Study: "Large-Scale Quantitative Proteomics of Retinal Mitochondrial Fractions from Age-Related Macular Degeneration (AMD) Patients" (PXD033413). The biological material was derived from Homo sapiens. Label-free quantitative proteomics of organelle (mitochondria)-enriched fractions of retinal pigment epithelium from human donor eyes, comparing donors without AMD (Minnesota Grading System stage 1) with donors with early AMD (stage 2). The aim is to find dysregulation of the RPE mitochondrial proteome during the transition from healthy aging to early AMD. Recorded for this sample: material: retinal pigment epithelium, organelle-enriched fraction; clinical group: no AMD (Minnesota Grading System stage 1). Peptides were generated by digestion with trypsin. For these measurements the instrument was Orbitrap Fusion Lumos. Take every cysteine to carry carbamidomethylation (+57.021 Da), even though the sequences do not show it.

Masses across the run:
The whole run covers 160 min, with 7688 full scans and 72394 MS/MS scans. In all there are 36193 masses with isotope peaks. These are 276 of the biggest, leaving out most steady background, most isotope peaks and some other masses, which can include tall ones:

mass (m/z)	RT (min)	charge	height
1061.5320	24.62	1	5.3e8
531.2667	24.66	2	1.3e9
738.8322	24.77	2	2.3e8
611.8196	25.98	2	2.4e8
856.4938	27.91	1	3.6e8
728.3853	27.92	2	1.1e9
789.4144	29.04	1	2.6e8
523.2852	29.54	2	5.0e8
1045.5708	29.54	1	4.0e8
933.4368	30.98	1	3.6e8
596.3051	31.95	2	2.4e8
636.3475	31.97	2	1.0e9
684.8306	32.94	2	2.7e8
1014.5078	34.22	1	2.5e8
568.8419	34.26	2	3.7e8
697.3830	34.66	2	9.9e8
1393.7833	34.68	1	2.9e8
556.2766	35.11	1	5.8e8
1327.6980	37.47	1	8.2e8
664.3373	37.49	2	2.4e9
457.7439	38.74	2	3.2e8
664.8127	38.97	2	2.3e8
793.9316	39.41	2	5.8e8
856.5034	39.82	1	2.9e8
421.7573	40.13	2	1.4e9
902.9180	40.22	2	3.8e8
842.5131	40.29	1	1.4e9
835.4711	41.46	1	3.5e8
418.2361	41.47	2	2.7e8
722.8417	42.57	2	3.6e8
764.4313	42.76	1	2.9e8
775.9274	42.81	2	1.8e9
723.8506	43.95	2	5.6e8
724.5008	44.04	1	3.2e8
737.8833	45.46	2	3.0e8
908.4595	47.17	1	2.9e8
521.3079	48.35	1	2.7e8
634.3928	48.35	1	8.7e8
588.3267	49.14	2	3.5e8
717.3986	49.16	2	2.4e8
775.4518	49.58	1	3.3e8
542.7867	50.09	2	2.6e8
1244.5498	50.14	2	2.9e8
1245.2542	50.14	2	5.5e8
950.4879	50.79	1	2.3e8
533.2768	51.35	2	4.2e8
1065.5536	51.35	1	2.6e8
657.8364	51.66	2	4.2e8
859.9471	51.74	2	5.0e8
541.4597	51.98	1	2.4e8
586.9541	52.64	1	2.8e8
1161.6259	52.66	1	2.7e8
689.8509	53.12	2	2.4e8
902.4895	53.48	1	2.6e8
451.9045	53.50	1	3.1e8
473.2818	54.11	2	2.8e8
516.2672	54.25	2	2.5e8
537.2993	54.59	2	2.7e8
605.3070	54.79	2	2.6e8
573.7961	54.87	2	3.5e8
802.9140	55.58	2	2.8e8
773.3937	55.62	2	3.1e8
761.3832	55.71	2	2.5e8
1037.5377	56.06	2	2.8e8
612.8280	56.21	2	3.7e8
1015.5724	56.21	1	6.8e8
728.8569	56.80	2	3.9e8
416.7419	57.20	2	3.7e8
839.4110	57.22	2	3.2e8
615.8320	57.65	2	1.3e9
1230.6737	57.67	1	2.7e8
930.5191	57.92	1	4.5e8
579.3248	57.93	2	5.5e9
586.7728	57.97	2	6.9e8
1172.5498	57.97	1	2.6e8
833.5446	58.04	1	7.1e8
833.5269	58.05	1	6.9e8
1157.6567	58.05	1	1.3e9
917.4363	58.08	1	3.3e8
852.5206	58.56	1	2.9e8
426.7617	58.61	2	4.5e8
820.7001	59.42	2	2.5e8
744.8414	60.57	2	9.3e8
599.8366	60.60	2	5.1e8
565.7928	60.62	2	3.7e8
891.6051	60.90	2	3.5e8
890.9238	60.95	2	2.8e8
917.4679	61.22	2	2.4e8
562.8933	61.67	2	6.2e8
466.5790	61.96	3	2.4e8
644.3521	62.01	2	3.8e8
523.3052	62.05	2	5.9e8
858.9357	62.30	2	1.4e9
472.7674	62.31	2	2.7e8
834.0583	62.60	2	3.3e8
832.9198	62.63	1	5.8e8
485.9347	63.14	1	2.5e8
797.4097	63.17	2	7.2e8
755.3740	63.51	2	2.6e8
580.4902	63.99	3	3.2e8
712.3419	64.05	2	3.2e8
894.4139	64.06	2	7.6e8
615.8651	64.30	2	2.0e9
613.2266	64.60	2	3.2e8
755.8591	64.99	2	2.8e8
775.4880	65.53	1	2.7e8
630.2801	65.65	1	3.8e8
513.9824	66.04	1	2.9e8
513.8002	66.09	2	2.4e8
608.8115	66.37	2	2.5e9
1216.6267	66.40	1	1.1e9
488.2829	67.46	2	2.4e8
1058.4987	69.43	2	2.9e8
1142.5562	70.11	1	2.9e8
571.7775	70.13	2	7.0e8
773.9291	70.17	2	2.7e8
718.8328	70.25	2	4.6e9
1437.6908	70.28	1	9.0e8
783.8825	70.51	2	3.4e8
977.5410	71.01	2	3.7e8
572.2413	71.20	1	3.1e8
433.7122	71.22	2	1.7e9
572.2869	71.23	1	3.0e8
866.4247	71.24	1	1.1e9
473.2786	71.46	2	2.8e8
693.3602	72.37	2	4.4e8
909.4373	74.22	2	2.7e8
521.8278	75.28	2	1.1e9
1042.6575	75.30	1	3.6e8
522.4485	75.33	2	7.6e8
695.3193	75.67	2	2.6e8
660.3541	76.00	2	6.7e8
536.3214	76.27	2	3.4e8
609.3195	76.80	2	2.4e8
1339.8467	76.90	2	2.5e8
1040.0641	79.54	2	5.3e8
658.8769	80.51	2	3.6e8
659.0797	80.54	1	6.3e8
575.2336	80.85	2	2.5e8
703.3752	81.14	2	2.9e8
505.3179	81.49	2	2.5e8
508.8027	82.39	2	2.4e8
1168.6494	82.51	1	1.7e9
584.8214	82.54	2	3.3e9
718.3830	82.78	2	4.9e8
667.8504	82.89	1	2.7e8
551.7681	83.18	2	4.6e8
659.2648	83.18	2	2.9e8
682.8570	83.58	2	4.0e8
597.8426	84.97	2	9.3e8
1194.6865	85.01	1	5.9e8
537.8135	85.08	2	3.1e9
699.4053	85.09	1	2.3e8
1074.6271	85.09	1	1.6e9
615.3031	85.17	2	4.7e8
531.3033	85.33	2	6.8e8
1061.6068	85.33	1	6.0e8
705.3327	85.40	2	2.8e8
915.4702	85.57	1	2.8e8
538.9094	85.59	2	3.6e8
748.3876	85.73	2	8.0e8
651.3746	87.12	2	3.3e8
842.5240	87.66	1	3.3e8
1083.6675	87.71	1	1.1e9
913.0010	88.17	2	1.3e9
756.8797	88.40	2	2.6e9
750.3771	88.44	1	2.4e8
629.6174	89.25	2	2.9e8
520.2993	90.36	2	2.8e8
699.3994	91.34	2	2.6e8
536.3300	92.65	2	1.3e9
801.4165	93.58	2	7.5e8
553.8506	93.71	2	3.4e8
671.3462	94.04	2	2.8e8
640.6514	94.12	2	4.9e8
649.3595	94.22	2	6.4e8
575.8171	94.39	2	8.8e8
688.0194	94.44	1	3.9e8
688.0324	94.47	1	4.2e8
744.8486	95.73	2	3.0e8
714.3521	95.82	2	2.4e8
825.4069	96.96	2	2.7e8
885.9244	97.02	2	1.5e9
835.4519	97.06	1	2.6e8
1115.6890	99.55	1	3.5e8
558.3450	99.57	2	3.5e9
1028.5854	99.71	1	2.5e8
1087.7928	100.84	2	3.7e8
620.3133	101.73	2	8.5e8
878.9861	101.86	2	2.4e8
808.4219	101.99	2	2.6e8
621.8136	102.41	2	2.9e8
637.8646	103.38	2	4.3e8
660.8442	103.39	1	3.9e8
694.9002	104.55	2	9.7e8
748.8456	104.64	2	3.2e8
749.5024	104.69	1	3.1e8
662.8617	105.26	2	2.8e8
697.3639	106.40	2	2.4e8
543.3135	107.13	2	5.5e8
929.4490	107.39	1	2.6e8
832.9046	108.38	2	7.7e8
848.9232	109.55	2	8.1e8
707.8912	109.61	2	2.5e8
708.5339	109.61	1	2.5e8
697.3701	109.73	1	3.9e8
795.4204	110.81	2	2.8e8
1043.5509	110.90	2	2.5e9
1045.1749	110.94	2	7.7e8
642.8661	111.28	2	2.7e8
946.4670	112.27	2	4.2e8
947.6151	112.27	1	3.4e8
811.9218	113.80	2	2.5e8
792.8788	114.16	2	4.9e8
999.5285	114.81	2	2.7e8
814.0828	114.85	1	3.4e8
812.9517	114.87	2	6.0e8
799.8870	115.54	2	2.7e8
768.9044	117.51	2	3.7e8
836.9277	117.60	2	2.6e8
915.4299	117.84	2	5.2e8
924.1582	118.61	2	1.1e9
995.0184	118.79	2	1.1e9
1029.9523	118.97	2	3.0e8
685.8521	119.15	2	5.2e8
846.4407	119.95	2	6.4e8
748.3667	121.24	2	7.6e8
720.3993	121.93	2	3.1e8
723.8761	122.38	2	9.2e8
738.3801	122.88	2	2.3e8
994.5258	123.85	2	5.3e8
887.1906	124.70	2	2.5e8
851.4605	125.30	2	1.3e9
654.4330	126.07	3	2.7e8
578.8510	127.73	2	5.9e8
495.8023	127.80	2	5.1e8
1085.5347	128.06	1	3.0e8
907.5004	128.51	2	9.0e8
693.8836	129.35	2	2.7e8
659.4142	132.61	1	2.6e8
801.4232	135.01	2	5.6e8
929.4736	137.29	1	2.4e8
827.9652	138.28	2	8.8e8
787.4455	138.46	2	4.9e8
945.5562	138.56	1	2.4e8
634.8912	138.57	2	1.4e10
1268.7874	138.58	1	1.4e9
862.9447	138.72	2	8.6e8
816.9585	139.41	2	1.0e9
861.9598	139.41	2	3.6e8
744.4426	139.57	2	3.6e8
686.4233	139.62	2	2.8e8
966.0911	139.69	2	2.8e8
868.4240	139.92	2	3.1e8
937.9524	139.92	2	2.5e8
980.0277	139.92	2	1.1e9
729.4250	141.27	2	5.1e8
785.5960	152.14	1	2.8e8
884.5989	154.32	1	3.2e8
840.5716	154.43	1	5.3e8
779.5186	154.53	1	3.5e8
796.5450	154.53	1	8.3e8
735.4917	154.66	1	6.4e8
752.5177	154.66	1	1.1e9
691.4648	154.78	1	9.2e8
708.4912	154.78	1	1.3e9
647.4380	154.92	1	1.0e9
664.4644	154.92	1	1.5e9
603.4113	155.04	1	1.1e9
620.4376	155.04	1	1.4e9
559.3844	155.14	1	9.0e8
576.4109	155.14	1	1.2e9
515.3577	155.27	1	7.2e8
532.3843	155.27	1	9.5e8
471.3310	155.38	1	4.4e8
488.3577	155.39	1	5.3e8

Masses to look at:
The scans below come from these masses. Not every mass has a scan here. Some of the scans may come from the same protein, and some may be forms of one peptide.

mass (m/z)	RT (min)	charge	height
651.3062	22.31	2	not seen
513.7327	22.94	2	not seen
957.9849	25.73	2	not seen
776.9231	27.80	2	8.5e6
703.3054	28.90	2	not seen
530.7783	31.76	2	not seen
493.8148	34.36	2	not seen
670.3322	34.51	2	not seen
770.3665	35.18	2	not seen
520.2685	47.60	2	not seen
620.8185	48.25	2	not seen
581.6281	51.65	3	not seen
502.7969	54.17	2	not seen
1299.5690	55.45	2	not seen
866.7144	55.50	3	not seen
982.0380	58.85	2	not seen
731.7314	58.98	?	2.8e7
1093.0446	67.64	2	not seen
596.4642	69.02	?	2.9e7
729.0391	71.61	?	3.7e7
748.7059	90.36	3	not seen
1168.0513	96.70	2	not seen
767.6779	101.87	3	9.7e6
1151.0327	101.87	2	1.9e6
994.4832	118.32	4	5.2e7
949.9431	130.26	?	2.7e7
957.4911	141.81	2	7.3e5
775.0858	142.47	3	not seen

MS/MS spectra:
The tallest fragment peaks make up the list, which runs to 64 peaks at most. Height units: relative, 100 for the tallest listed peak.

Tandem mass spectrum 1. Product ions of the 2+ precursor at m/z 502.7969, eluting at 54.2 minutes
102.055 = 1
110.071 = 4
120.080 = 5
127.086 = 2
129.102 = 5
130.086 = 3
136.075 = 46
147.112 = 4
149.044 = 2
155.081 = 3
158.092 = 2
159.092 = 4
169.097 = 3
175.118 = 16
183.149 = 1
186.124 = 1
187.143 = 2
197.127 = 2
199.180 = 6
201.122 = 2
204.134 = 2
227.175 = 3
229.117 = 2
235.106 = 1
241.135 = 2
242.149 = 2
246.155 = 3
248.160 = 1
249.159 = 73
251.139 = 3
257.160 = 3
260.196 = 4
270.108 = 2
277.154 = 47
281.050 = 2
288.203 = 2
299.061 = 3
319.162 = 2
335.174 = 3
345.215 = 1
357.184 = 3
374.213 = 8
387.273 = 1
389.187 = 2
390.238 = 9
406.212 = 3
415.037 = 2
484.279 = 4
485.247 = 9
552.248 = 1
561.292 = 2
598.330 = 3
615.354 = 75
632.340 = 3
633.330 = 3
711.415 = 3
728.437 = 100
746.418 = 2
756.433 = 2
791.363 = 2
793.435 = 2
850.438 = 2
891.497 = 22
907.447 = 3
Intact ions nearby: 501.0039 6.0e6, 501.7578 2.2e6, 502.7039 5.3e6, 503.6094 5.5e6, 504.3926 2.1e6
Possible identities:
#1 LYILQQAR - 99%
Annotated peaks: 175.12 (y1) | 246.16 (y2) | 374.21 (y3) | 615.35 (y5) | 728.44 (y6) | 891.50 (y7) | 277.15 (b2) | 390.24 (b3) | 158.09 (y1-NH3) | 357.18 (y3-NH3) | 485.25 (y4-NH3) | 598.33 (y5-NH3) | 711.42 (y6-NH3) | 249.16 (a2) | 199.18 (IL-CO internal) | 227.18 (IL internal) | 242.15 (LQ internal) | 136.08 (Y immonium)

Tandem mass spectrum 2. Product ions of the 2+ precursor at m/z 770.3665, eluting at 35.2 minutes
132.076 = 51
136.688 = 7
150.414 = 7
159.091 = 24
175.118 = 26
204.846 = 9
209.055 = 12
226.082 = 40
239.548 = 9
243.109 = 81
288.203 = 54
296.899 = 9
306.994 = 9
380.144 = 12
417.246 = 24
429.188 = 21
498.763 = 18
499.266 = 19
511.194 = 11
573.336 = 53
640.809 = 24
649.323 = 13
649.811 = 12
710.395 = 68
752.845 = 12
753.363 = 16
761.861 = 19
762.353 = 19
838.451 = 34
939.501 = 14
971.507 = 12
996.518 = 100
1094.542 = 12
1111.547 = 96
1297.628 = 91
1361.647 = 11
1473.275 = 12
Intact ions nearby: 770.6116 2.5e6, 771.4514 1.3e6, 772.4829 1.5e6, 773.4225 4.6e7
Possible identities:
#1 NQWDGTQHGVELR - 99%
Annotated peaks: 175.12 (y1) | 288.20 (y2) | 417.25 (y3) | 573.34 (y5) | 710.40 (y6) | 838.45 (y7) | 939.50 (y8) | 996.52 (y9) | 498.76 (y9++) | 1111.55 (y10) | 1297.63 (y11) | 649.32 (y11++) | 243.11 (b2) | 429.19 (b3) | 640.81 (y11-NH3++) | 226.08 (b2-NH3) | 761.86 (prec-NH3++) | 159.09 (W immonium) | 499.27 (y9++ 13C)

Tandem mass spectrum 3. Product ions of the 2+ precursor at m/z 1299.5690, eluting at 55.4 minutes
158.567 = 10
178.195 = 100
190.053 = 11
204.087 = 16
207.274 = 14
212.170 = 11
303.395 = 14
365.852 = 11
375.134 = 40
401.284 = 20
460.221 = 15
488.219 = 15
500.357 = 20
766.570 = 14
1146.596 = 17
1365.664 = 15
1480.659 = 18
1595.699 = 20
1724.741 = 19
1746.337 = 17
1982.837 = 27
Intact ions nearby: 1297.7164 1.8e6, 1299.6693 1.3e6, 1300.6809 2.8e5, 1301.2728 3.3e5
Possible identities:
#1 MENLKEEEDDDSSTASDSDVLIR - 90%
Annotated peaks: 401.28 (y3) | 500.36 (y4) | 1365.66 (y13) | 1480.66 (y14) | 1595.70 (y15) | 1724.74 (y16) | 1982.84 (y18) | 375.13 (b3) | 488.22 (b4) | 460.22 (a4)

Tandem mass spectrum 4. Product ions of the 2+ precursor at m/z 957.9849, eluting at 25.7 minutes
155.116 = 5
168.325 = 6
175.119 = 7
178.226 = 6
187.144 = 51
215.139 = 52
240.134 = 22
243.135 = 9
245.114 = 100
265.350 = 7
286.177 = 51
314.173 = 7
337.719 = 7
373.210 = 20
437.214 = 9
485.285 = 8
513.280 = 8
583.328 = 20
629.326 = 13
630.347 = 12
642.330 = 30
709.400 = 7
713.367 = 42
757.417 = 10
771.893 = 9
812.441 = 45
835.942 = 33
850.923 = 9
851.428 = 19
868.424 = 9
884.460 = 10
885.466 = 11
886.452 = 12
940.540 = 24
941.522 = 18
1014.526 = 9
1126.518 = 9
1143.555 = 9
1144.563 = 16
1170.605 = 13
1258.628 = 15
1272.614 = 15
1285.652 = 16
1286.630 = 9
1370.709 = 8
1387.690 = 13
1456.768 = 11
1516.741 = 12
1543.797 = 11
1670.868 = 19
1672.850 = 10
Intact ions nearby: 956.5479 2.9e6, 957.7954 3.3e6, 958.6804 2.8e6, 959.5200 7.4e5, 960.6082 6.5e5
Possible identities:
#1 TLALEEEQKQDKEKPE - 99%
Annotated peaks: 245.11 (y2) | 373.21 (y3) | 630.35 (y5) | 1258.63 (y10) | 1387.69 (y11) | 1516.74 (y12) | 850.92 (y14++) | 215.14 (b2) | 286.18 (b3) | 1170.61 (b10) | 1285.65 (b11) | 771.89 (b13++) | 1670.87 (b14) | 835.94 (b14++) | 884.46 (b15++) | 187.14 (a2) | 243.14 (LE internal) | 314.17 (ALE internal)

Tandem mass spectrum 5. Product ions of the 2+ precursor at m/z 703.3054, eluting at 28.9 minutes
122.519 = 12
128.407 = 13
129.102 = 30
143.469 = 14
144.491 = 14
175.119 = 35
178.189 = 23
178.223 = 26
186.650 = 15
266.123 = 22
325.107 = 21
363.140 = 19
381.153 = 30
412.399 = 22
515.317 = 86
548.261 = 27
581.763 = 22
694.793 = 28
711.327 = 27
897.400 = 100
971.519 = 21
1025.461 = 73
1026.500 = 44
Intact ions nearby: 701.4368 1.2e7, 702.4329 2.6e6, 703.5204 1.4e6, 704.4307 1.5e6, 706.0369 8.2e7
Possible identities:
#1 ENHQWYVCNR - 99%
Annotated peaks: 175.12 (y1) | 548.26 (y4) | 711.33 (y5) | 897.40 (y6) | 1025.46 (y7) | 581.76 (y8++) | 381.15 (b3) | 363.14 (b3-H2O) | 694.79 (prec-NH3++) | 266.12 (HQ internal)

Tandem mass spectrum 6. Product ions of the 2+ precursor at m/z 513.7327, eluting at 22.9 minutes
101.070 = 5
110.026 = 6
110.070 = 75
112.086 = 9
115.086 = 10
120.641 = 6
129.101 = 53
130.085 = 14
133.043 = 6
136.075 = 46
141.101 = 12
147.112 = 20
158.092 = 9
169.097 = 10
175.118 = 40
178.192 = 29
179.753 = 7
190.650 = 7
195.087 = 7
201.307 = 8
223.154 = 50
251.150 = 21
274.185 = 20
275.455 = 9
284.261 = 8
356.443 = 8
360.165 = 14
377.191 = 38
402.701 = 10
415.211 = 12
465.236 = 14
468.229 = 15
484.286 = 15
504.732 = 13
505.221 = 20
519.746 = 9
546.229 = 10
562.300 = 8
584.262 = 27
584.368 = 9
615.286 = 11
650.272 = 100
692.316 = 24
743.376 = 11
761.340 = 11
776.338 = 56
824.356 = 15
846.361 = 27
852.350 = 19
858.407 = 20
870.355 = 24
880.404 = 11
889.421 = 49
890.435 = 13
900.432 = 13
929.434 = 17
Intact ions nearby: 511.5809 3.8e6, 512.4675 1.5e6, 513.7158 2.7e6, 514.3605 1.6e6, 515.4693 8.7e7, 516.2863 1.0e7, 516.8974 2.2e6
Possible identities:
#1 YGRPSMCR - 75%
#2 anything else - 25%
Annotated peaks: 175.12 (y1) | 650.27 (y5) | 377.19 (b3) | 692.32 (b6) | 852.35 (b7) | 158.09 (y1-NH3) | 846.36 (y7-NH3) | 360.17 (b3-NH3) | 504.73 (prec-H2O++) | 505.22 (prec-NH3++) | 112.09 (R-NH3 immonium) | 133.04 (C(cam) immonium) | 136.08 (Y immonium)

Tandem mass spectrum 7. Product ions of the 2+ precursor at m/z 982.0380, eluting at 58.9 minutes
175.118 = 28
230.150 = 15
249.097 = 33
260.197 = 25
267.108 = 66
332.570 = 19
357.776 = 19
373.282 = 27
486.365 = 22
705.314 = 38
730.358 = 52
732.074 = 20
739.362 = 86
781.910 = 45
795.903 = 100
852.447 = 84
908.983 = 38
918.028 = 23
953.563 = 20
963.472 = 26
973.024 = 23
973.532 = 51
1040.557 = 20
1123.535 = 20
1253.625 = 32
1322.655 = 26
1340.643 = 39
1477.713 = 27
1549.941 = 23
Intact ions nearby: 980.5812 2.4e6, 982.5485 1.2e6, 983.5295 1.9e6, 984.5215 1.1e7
Possible identities:
#1 EHFTEGSRPVLSHLLLK - 90%
Annotated peaks: 260.20 (y2) | 373.28 (y3) | 486.37 (y4) | 267.11 (b2) | 1253.63 (b11) | 1340.64 (b12) | 1477.71 (b13) | 739.36 (b13++) | 795.90 (b14++) | 852.45 (b15++) | 908.98 (b16++) | 249.10 (b2-H2O) | 1322.66 (b12-H2O) | 730.36 (b13-H2O++) | 973.02 (prec-H2O++) | 973.53 (prec-NH3++)

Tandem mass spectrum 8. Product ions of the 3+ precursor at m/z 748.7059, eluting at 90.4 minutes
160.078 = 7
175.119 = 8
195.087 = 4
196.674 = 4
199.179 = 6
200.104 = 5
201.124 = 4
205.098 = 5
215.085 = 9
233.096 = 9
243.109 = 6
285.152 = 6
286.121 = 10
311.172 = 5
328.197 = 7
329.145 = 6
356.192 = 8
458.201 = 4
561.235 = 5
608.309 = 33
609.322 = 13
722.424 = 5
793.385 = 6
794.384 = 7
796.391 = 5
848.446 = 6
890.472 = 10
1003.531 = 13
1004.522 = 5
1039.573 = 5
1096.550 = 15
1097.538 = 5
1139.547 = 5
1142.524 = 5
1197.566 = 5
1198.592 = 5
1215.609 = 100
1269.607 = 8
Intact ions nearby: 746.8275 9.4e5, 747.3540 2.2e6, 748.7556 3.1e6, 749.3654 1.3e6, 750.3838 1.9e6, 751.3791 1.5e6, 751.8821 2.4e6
Possible identities:
#1 MTAQELANGIPDSGHLYASIR - 90%
Annotated peaks: 175.12 (y1) | 722.42 (y6) | 1003.53 (y9) | 1215.61 (y11) | 608.31 (y11++) | 233.10 (b2) | 561.24 (b5) | 1198.59 (y11-NH3) | 215.09 (b2-H2O) | 286.12 (b3-H2O) | 205.10 (a2) | 195.09 (GH internal) | 200.10 (AQ internal) | 201.12 (SI internal) | 243.11 (ANG internal) | 329.15 (AQE internal) | 356.19 (LANG internal)

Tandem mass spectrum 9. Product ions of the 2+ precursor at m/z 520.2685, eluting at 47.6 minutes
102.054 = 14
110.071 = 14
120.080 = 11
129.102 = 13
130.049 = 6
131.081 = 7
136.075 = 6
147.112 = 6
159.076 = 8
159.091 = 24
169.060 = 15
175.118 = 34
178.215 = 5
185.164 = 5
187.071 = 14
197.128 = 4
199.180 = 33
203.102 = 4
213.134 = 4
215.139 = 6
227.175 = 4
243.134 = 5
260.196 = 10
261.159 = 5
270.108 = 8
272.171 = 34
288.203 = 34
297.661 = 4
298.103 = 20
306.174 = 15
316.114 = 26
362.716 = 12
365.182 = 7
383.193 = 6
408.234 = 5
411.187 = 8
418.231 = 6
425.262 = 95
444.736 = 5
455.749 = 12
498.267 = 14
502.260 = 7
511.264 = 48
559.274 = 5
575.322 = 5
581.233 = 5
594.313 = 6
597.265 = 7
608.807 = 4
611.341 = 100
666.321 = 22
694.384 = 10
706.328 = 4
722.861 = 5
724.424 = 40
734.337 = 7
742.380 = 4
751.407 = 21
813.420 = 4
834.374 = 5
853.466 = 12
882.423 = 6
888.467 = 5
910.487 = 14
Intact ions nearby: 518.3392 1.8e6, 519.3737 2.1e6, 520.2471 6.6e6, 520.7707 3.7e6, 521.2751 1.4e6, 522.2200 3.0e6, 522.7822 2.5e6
Possible identities:
#1 EGELWHIR - 99%
Annotated peaks: 175.12 (y1) | 288.20 (y2) | 425.26 (y3) | 611.34 (y4) | 306.17 (y4++) | 724.42 (y5) | 362.72 (y5++) | 853.47 (y6) | 910.49 (y7) | 455.75 (y7++) | 187.07 (b2) | 316.11 (b3) | 408.23 (y3-NH3) | 594.31 (y4-NH3) | 297.66 (y4-NH3++) | 418.23 (y6-H2O++) | 169.06 (b2-H2O) | 298.10 (b3-H2O) | 411.19 (b4-H2O) | 597.27 (b5-H2O) | 102.05 (a1) | 159.08 (a2) | 511.26 (prec-H2O++) | 215.14 (EL-CO internal) | 243.13 (EL internal) | 110.07 (H immonium) | 159.09 (W immonium)

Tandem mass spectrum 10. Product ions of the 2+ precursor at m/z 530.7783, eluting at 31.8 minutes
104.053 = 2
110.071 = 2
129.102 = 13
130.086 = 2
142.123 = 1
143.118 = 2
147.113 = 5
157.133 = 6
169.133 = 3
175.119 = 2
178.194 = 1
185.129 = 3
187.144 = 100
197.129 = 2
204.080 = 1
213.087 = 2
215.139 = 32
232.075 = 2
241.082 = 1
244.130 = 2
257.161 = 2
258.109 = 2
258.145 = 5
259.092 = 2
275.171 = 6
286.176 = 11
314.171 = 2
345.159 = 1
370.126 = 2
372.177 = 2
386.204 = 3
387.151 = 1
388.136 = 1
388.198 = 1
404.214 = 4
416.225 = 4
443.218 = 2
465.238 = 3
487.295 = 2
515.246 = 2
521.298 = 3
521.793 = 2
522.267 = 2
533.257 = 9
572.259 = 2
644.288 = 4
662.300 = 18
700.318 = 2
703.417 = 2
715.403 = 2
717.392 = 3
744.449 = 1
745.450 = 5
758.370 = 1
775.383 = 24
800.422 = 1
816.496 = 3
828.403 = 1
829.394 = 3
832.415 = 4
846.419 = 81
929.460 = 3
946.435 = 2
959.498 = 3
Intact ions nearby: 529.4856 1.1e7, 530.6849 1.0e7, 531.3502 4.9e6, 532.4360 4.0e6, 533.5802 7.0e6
Against scan 4, the neutral mass is about 854.41 Da lighter. Shared peaks include that scan's b2 and b3. Shifted by that mass: that scan's y10 to 404.21 (y3 here).
Possible identities:
#1 TLALEEEQK - 99%
Annotated peaks: 147.11 (y1) | 275.17 (y2) | 404.21 (y3) | 533.26 (y4) | 662.30 (y5) | 775.38 (y6) | 388.20 (y6++) | 846.42 (y7) | 959.50 (y8) | 215.14 (b2) | 286.18 (b3) | 129.10 (y1-H2O) | 130.09 (y1-NH3) | 257.16 (y2-H2O) | 258.15 (y2-NH3) | 386.20 (y3-H2O) | 515.25 (y4-H2O) | 644.29 (y5-H2O) | 828.40 (y7-H2O) | 829.39 (y7-NH3) | 197.13 (b2-H2O) | 187.14 (a2) | 522.27 (prec-NH3++) | 157.13 (LA-CO internal) | 185.13 (LA internal) | 241.08 (EE-H2O internal) | 258.11 (EQ internal) | 259.09 (EE internal) | 314.17 (ALE internal) | 370.13 (EEE-H2O internal) | 372.18 (LEE internal) | 387.15 (EEQ internal) | 388.14 (EEE internal)

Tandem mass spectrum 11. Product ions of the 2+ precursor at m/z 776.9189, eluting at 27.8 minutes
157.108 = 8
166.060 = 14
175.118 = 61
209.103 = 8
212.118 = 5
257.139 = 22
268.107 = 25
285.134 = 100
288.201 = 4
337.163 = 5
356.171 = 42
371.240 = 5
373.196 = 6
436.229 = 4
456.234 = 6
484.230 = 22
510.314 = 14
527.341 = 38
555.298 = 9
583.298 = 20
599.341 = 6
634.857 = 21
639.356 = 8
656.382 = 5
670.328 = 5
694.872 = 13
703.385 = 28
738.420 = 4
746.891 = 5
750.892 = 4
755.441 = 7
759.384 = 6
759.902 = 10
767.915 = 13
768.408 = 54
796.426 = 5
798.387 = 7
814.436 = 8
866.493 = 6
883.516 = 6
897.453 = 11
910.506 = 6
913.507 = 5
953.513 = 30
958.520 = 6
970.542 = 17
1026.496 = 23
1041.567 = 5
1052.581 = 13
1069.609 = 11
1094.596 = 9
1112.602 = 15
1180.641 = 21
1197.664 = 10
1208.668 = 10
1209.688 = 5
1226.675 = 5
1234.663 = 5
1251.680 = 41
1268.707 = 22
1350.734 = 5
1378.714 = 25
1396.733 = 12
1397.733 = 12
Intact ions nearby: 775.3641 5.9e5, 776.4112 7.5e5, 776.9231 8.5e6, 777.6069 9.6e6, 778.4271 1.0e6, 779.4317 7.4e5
Possible identities:
#1 FHAQVSQVEPVRR - 99%
Annotated peaks: 175.12 (y1) | 527.34 (y4) | 656.38 (y5) | 883.52 (y7) | 970.54 (y8) | 1069.61 (y9) | 1197.66 (y10) | 599.34 (y10++) | 1268.71 (y11) | 634.86 (y11++) | 703.39 (y12++) | 285.13 (b2) | 356.17 (b3) | 484.23 (b4) | 583.30 (b5) | 670.33 (b6) | 798.39 (b7) | 897.45 (b8) | 1026.50 (b9) | 1378.71 (b12) | 157.11 (y1-H2O) | 510.31 (y4-NH3) | 639.36 (y5-NH3) | 738.42 (y6-NH3) | 953.51 (y8-NH3) | 1052.58 (y9-NH3) | 1180.64 (y10-NH3) | 1251.68 (y11-NH3) | 694.87 (y12-NH3++) | 257.14 (a2) | 456.23 (a4) | 767.92 (prec-H2O++) | 768.41 (prec-NH3++) | 209.10 (HA internal) | 337.16 (HAQ internal) | 436.23 (HAQV internal)

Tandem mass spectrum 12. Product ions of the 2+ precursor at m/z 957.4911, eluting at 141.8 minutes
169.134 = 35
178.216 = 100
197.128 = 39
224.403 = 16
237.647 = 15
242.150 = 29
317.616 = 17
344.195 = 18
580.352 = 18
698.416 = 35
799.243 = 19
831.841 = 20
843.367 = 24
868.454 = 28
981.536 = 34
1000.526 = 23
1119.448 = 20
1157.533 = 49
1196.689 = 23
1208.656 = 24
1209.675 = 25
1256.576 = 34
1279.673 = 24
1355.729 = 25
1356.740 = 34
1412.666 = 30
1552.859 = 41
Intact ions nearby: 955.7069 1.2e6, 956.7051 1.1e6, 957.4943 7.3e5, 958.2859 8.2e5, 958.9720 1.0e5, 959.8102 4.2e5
Possible identities:
#1 AAVLFGVVNTVACLDHLD - 90%
Annotated peaks: 843.37 (y7) | 1157.53 (y10) | 1256.58 (y11) | 1412.67 (y13) | 242.15 (b3)

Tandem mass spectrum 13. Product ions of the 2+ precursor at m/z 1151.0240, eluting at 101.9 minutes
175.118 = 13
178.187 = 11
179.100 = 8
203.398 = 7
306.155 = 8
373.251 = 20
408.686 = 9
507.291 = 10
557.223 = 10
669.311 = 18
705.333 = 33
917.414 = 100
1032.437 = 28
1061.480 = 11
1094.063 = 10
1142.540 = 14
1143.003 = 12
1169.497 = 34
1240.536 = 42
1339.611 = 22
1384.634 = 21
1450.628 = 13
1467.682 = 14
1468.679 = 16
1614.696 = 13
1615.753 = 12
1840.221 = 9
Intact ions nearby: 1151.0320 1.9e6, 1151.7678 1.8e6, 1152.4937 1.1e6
Possible identities:
#1 DVEETLFQVAHDPDCGDVVR - 90%
Annotated peaks: 175.12 (y1) | 373.25 (y3) | 705.33 (y6) | 917.41 (y8) | 1032.44 (y9) | 1169.50 (y10) | 1240.54 (y11) | 1339.61 (y12) | 1384.63 (b12) | 1450.63 (y13-NH3) | 669.31 (b6-H2O)

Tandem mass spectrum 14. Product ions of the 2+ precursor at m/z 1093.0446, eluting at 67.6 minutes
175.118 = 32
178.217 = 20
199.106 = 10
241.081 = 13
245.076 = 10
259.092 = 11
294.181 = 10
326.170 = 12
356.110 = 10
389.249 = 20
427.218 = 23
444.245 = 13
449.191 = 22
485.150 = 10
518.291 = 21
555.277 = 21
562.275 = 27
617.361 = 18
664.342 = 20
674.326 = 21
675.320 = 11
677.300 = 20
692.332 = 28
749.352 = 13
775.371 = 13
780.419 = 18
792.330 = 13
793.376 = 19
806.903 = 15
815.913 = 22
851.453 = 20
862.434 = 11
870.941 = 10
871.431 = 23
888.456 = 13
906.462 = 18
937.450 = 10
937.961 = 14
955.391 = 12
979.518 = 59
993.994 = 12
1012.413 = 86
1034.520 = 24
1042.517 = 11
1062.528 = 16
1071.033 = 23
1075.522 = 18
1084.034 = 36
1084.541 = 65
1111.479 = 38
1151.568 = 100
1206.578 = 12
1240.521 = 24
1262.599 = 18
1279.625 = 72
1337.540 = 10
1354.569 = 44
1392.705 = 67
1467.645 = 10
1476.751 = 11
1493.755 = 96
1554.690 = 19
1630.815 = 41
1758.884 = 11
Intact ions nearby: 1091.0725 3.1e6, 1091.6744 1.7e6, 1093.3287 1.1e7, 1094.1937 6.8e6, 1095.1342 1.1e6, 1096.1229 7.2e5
Possible identities:
#1 TPLDQHTLQGDQAYVETIR - 99%
Annotated peaks: 175.12 (y1) | 389.25 (y3) | 518.29 (y4) | 617.36 (y5) | 780.42 (y6) | 851.45 (y7) | 979.52 (y8) | 1151.57 (y10) | 1279.63 (y11) | 1392.71 (y12) | 1493.76 (y13) | 1630.82 (y14) | 815.91 (y14++) | 1758.88 (y15) | 937.45 (y16++) | 993.99 (y17++) | 1042.52 (y18++) | 199.11 (b2) | 427.22 (b4) | 555.28 (b5) | 692.33 (b6) | 793.38 (b7) | 906.46 (b8) | 1034.52 (b9) | 1206.58 (b11) | 1262.60 (y11-NH3) | 1476.75 (y13-NH3) | 806.90 (y14-H2O++) | 870.94 (y15-H2O++) | 871.43 (y15-NH3++) | 294.18 (b3-H2O) | 674.33 (b6-H2O) | 775.37 (b7-H2O) | 888.46 (b8-H2O) | 664.34 (a6) | 1084.03 (prec-H2O++) | 1084.54 (prec-NH3++) | 326.17 (PLD internal)
Further peaks fit a co-eluting peptide: EDEEESLNEVGYDDIGGCR (2+), giving 245.08 (b2) | 449.19 (y4) | 562.28 (y5) | 677.30 (y6) | 792.33 (y7) | 955.39 (y8) | 1012.41 (y9) | 1111.48 (y10) | 1240.52 (y11) | 1354.57 (y12) | 1467.65 (y13)

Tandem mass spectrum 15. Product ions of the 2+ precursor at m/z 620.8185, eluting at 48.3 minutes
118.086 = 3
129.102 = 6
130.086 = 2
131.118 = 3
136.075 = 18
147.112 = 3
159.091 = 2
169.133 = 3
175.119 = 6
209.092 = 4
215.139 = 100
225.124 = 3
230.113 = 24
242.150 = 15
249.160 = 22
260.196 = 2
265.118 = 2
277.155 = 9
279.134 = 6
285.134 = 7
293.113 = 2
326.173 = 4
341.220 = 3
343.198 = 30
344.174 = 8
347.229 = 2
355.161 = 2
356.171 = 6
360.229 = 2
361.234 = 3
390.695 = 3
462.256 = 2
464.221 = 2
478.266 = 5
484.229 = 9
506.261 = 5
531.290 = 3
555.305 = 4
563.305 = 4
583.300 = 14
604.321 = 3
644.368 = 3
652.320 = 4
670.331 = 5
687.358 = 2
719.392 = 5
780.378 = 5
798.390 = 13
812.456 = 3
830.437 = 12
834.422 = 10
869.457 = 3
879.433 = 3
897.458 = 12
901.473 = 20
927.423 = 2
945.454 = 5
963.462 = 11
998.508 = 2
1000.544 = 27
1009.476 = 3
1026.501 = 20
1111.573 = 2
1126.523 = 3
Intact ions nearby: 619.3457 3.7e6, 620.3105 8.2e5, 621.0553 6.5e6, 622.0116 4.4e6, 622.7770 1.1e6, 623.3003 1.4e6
Relative to scan 11, the neutral mass is about 312.20 Da lighter. The peaks in common include scan 11's b2, b3, b4, b5, b6, b7, b8 and b9. Shifted by that mass: scan 11's y4 to 215.14 (y2 here).
Possible identities:
#1 FHAQVSQVEPV - 99%
Annotated peaks: 118.09 (y1) | 215.14 (y2) | 285.13 (b2) | 356.17 (b3) | 484.23 (b4) | 583.30 (b5) | 670.33 (b6) | 798.39 (b7) | 897.46 (b8) | 1026.50 (b9) | 326.17 (y3-H2O) | 652.32 (b6-H2O) | 780.38 (b7-H2O) | 390.70 (b7-H2O++) | 1009.48 (b9-NH3) | 555.31 (a5) | 869.46 (a8) | 998.51 (a9)

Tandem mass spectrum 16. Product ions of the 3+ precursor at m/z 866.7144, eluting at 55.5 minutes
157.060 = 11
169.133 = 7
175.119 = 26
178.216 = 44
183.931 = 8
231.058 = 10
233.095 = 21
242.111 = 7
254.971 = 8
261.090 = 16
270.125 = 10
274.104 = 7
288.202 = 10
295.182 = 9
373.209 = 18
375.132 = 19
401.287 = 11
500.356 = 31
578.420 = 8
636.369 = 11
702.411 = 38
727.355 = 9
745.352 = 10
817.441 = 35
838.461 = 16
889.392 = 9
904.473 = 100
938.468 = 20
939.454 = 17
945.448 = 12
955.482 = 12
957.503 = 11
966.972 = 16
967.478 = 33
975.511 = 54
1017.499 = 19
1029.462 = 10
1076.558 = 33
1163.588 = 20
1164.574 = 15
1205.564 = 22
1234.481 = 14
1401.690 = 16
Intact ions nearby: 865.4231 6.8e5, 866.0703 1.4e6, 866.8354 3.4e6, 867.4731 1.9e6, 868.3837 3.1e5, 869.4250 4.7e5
Same neutral mass as scan 3, in a different charge state and at about the same time. Shared peaks include that scan's b3, y3 and y4.
Possible identities:
#1 MENLKEEEDDDSSTASDSDVLIR - 99%
Annotated peaks: 175.12 (y1) | 288.20 (y2) | 401.29 (y3) | 500.36 (y4) | 702.41 (y6) | 817.44 (y7) | 904.47 (y8) | 975.51 (y9) | 1076.56 (y10) | 1163.59 (y11) | 261.09 (b2) | 375.13 (b3) | 745.35 (b6) | 957.50 (y9-H2O) | 233.10 (a2) | 274.10 (ASD internal)

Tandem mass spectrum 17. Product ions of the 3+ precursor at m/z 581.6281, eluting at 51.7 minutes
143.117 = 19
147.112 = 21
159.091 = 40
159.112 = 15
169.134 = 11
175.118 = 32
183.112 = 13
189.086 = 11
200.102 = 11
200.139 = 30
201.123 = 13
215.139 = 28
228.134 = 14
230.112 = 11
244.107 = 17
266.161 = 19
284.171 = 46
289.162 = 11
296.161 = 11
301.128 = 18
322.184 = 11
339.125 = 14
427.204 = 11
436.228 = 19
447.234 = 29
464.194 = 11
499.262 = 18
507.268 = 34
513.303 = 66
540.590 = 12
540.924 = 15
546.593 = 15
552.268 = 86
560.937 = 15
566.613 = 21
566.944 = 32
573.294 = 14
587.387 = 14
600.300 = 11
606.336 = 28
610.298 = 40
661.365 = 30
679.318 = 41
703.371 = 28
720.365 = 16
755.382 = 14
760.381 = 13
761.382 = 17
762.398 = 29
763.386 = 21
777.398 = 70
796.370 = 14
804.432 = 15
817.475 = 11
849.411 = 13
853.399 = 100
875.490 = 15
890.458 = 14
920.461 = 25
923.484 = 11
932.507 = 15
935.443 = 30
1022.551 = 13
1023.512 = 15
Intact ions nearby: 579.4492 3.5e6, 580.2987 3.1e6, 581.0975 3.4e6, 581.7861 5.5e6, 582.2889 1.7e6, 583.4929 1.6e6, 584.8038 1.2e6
Possible identities:
#1 GLHQAVNGLGWYYHK - 99%
Annotated peaks: 147.11 (y1) | 284.17 (y2) | 447.23 (y3) | 610.30 (y4) | 796.37 (y5) | 853.40 (y6) | 427.20 (y6++) | 1023.51 (y8) | 436.23 (b4) | 507.27 (b5) | 606.34 (b6) | 777.40 (b8) | 266.16 (y2-H2O) | 760.38 (b8-NH3) | 143.12 (a2) | 228.13 (GLG internal) | 464.19 (YYH internal) | 159.09 (W immonium)

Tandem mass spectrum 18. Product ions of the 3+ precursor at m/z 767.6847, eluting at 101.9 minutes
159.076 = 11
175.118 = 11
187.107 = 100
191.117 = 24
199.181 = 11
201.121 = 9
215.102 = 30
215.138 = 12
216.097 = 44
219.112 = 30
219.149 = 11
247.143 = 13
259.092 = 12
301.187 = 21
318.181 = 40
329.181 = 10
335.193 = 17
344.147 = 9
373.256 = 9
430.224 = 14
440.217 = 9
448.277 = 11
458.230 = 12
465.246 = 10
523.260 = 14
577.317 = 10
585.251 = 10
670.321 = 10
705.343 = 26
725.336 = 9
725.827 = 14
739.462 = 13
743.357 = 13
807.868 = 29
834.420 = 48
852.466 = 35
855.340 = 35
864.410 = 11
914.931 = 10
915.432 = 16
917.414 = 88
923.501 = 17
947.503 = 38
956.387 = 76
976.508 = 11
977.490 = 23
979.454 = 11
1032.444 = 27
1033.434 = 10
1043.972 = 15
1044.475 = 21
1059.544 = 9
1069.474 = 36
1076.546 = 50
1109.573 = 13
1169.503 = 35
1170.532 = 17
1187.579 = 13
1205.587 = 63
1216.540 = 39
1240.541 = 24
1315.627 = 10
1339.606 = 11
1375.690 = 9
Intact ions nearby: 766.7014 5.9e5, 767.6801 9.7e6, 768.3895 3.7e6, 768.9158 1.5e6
The same neutral mass as scan 13, at another charge and at about the same time. The peaks in common include that scan's y1, y3, y6, y8, y9, y10, y11 and y12.
Possible identities:
#1 DVEETLFQVAHDPDCGDVVR - 99%
Annotated peaks: 175.12 (y1) | 373.26 (y3) | 705.34 (y6) | 917.41 (y8) | 1032.44 (y9) | 1169.50 (y10) | 585.25 (y10++) | 1240.54 (y11) | 1339.61 (y12) | 807.87 (y14++) | 864.41 (y15++) | 914.93 (y16++) | 979.45 (y17++) | 1043.97 (y18++) | 215.10 (b2) | 344.15 (b3) | 725.34 (y13-H2O++) | 725.83 (y13-NH3++) | 1044.48 (b9-NH3) | 956.39 (b17-NH3++) | 187.11 (a2) | 915.43 (y16++ 13C)

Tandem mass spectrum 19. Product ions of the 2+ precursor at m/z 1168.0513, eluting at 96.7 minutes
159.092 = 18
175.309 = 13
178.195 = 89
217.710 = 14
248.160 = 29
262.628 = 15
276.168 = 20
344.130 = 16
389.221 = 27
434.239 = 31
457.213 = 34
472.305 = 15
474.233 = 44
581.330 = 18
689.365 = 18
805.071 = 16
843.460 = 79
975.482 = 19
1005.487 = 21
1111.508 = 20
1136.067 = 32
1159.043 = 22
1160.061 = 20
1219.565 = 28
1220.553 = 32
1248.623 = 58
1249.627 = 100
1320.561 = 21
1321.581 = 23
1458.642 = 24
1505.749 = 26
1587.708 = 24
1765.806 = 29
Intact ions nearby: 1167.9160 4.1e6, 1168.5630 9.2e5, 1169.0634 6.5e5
Possible identities:
#1 IPMDIMEQ[Deamidated]QPFLSDSKPSDR - 45%
#2 IPMDIMEQQ[Deamidated]PFLSDSKPSDR - 35%
#3 anything else - 20%
Annotated peaks (first sequence): 474.23 (y4) | 689.37 (y6) | 1248.62 (y11) | 1505.75 (y13) | 1765.81 (y15) | 1111.51 (y19++) | 457.21 (b4) | 1159.04 (prec-H2O++) | 344.13 (PMD internal)

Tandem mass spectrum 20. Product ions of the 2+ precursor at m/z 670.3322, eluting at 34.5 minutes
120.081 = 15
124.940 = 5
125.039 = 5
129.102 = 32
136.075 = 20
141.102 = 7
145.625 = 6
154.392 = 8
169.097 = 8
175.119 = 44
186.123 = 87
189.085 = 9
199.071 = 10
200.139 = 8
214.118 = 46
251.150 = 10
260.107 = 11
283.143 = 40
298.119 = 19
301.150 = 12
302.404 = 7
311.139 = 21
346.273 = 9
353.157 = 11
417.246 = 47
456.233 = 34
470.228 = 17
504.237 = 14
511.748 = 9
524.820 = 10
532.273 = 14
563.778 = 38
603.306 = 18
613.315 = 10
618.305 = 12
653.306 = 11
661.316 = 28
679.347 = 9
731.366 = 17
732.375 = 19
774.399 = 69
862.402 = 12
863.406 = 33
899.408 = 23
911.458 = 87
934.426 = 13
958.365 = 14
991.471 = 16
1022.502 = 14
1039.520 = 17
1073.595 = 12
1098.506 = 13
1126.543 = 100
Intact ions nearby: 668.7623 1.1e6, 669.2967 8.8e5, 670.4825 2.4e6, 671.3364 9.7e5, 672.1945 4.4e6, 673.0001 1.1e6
Possible identities:
#1 NVSQHLEDLER - 99%
Annotated peaks: 175.12 (y1) | 417.25 (y3) | 532.27 (y4) | 661.32 (y5) | 774.40 (y6) | 911.46 (y7) | 456.23 (y7++) | 1039.52 (y8) | 1126.54 (y9) | 563.78 (y9++) | 613.32 (y10++) | 214.12 (b2) | 301.15 (b3) | 679.35 (b6) | 1022.50 (y8-NH3) | 511.75 (y8-NH3++) | 283.14 (b3-H2O) | 186.12 (a2) | 251.15 (HL internal) | 353.16 (SQH internal)

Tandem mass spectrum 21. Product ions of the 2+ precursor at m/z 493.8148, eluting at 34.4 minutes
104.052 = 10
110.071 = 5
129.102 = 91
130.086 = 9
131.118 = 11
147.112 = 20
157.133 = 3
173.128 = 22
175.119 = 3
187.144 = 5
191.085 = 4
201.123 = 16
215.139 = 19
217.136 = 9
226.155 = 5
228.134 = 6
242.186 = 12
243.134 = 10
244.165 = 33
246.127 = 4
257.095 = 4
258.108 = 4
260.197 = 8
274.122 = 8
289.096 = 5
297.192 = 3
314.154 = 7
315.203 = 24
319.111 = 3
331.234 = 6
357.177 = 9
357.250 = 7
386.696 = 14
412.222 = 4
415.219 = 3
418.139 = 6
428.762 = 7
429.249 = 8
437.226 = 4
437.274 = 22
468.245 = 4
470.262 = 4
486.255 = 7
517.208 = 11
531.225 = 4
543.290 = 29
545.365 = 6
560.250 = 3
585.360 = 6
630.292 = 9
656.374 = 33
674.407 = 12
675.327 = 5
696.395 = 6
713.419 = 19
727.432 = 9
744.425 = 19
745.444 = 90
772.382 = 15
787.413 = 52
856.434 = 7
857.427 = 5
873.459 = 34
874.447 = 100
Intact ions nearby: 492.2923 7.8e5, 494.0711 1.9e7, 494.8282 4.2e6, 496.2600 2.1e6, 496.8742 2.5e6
Possible identities:
#1 LKAETLALK - 99%
Annotated peaks: 147.11 (y1) | 260.20 (y2) | 331.23 (y3) | 545.37 (y5) | 674.41 (y6) | 745.44 (y7) | 437.27 (y8++) | 242.19 (b2) | 727.43 (b7) | 129.10 (y1-H2O) | 130.09 (y1-NH3) | 428.76 (y8-NH3++) | 415.22 (AETL internal)
Further peaks fit a co-eluting peptide: ICQEVLPK (2+), giving 244.17 (y2) | 274.12 (b2) | 357.25 (y3) | 531.23 (b4) | 585.36 (y5) | 630.29 (b5) | 713.42 (y6)

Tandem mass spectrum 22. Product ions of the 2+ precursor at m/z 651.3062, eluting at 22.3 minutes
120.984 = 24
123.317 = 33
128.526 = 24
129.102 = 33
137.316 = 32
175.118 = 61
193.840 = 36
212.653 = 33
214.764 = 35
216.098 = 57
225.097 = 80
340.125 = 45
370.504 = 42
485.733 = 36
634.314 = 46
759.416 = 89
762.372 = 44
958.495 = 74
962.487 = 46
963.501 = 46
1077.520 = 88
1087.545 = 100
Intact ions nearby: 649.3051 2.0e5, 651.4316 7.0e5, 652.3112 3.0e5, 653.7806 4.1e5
Possible identities:
#1 SHDTVQEAATSR - 90%
Annotated peaks: 175.12 (y1) | 634.31 (y6) | 762.37 (y7) | 962.49 (y9) | 1077.52 (y10) | 225.10 (b2) | 340.13 (b3)

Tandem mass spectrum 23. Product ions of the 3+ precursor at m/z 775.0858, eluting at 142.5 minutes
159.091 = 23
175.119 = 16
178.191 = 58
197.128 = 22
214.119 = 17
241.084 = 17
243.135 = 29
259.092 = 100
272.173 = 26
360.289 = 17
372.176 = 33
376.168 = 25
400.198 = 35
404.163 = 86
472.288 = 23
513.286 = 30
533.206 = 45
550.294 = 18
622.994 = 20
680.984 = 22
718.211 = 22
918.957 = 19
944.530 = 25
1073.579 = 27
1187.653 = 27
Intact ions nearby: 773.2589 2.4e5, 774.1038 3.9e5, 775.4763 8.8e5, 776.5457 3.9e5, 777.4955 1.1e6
Possible identities:
#1 DKHPSLFQALLEMDLLTVPR - 90%
Annotated peaks: 175.12 (y1) | 272.17 (y2) | 472.29 (y4) | 944.53 (y8) | 1073.58 (y9)

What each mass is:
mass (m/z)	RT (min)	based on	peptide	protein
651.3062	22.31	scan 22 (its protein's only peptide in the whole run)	SHDTVQEAATSR	MFSD9 (rests on one peptide)
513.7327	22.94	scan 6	YGRPSMCR (uncertain)	SEL1L3, if the peptide is right
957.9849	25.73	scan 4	TLALEEEQKQDKEKPE	HHATL
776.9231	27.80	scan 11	FHAQVSQVEPVRR	HHATL
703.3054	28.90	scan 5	ENHQWYVCNR	METTL9
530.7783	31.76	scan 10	TLALEEEQK	HHATL
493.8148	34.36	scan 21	LKAETLALK	UGT3A2
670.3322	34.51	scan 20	NVSQHLEDLER	UTRN
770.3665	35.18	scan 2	NQWDGTQHGVELR	UTRN
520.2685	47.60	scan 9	EGELWHIR	HHATL
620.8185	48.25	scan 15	FHAQVSQVEPV	HHATL
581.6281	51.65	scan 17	GLHQAVNGLGWYYHK	SEL1L3
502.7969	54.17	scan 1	LYILQQAR	UTRN
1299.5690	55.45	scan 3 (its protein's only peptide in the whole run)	MENLKEEEDDDSSTASDSDVLIR	TMEM104 (rests on one peptide)
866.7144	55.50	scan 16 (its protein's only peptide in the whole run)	MENLKEEEDDDSSTASDSDVLIR	TMEM104 (rests on one peptide)
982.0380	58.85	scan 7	EHFTEGSRPVLSHLLLK	UGT3A2
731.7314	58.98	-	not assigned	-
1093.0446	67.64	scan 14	TPLDQHTLQGDQAYVETIR	SEL1L3
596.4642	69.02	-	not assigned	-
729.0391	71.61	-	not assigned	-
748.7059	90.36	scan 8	MTAQELANGIPDSGHLYASIR	PITRM1
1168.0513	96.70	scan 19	IPMDIMEQ[Deamidated]QPFLSDSKPSDR (only a guess)	SLC4A4, if the peptide is right
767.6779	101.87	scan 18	DVEETLFQVAHDPDCGDVVR	TAMM41
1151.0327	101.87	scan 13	DVEETLFQVAHDPDCGDVVR	TAMM41
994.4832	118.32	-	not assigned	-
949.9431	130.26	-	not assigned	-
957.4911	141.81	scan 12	AAVLFGVVNTVACLDHLD	HHATL
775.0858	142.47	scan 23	DKHPSLFQALLEMDLLTVPR	SEL1L3

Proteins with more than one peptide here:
- Scans 1, 2 and 20: 3 peptides of Utrophin (UTRN, P46939). These scans cover residues 782-792, 2315-2327 and 2359-2366 of its 3433 residues.
- Scans 4, 9, 10, 11, 12 and 15: 6 peptides of Protein-cysteine N-palmitoyltransferase HHAT-like protein (HHATL, Q9HCP6). These scans cover residues 228-248, 303-320 and 489-504 of its 504 residues.
- Scans 7 and 21: 2 peptides of UDP-glucuronosyltransferase 3A2 (UGT3A2, Q3SY77). These scans cover residues 227-243 and 415-423 of its 523 residues.
- Scans 14, 17 and 23: 3 peptides of Protein sel-1 homolog 3 (SEL1L3, Q68CR1). These scans cover residues 505-524, 641-659 and 761-775 of its 1132 residues. Scan 6 may belong here too.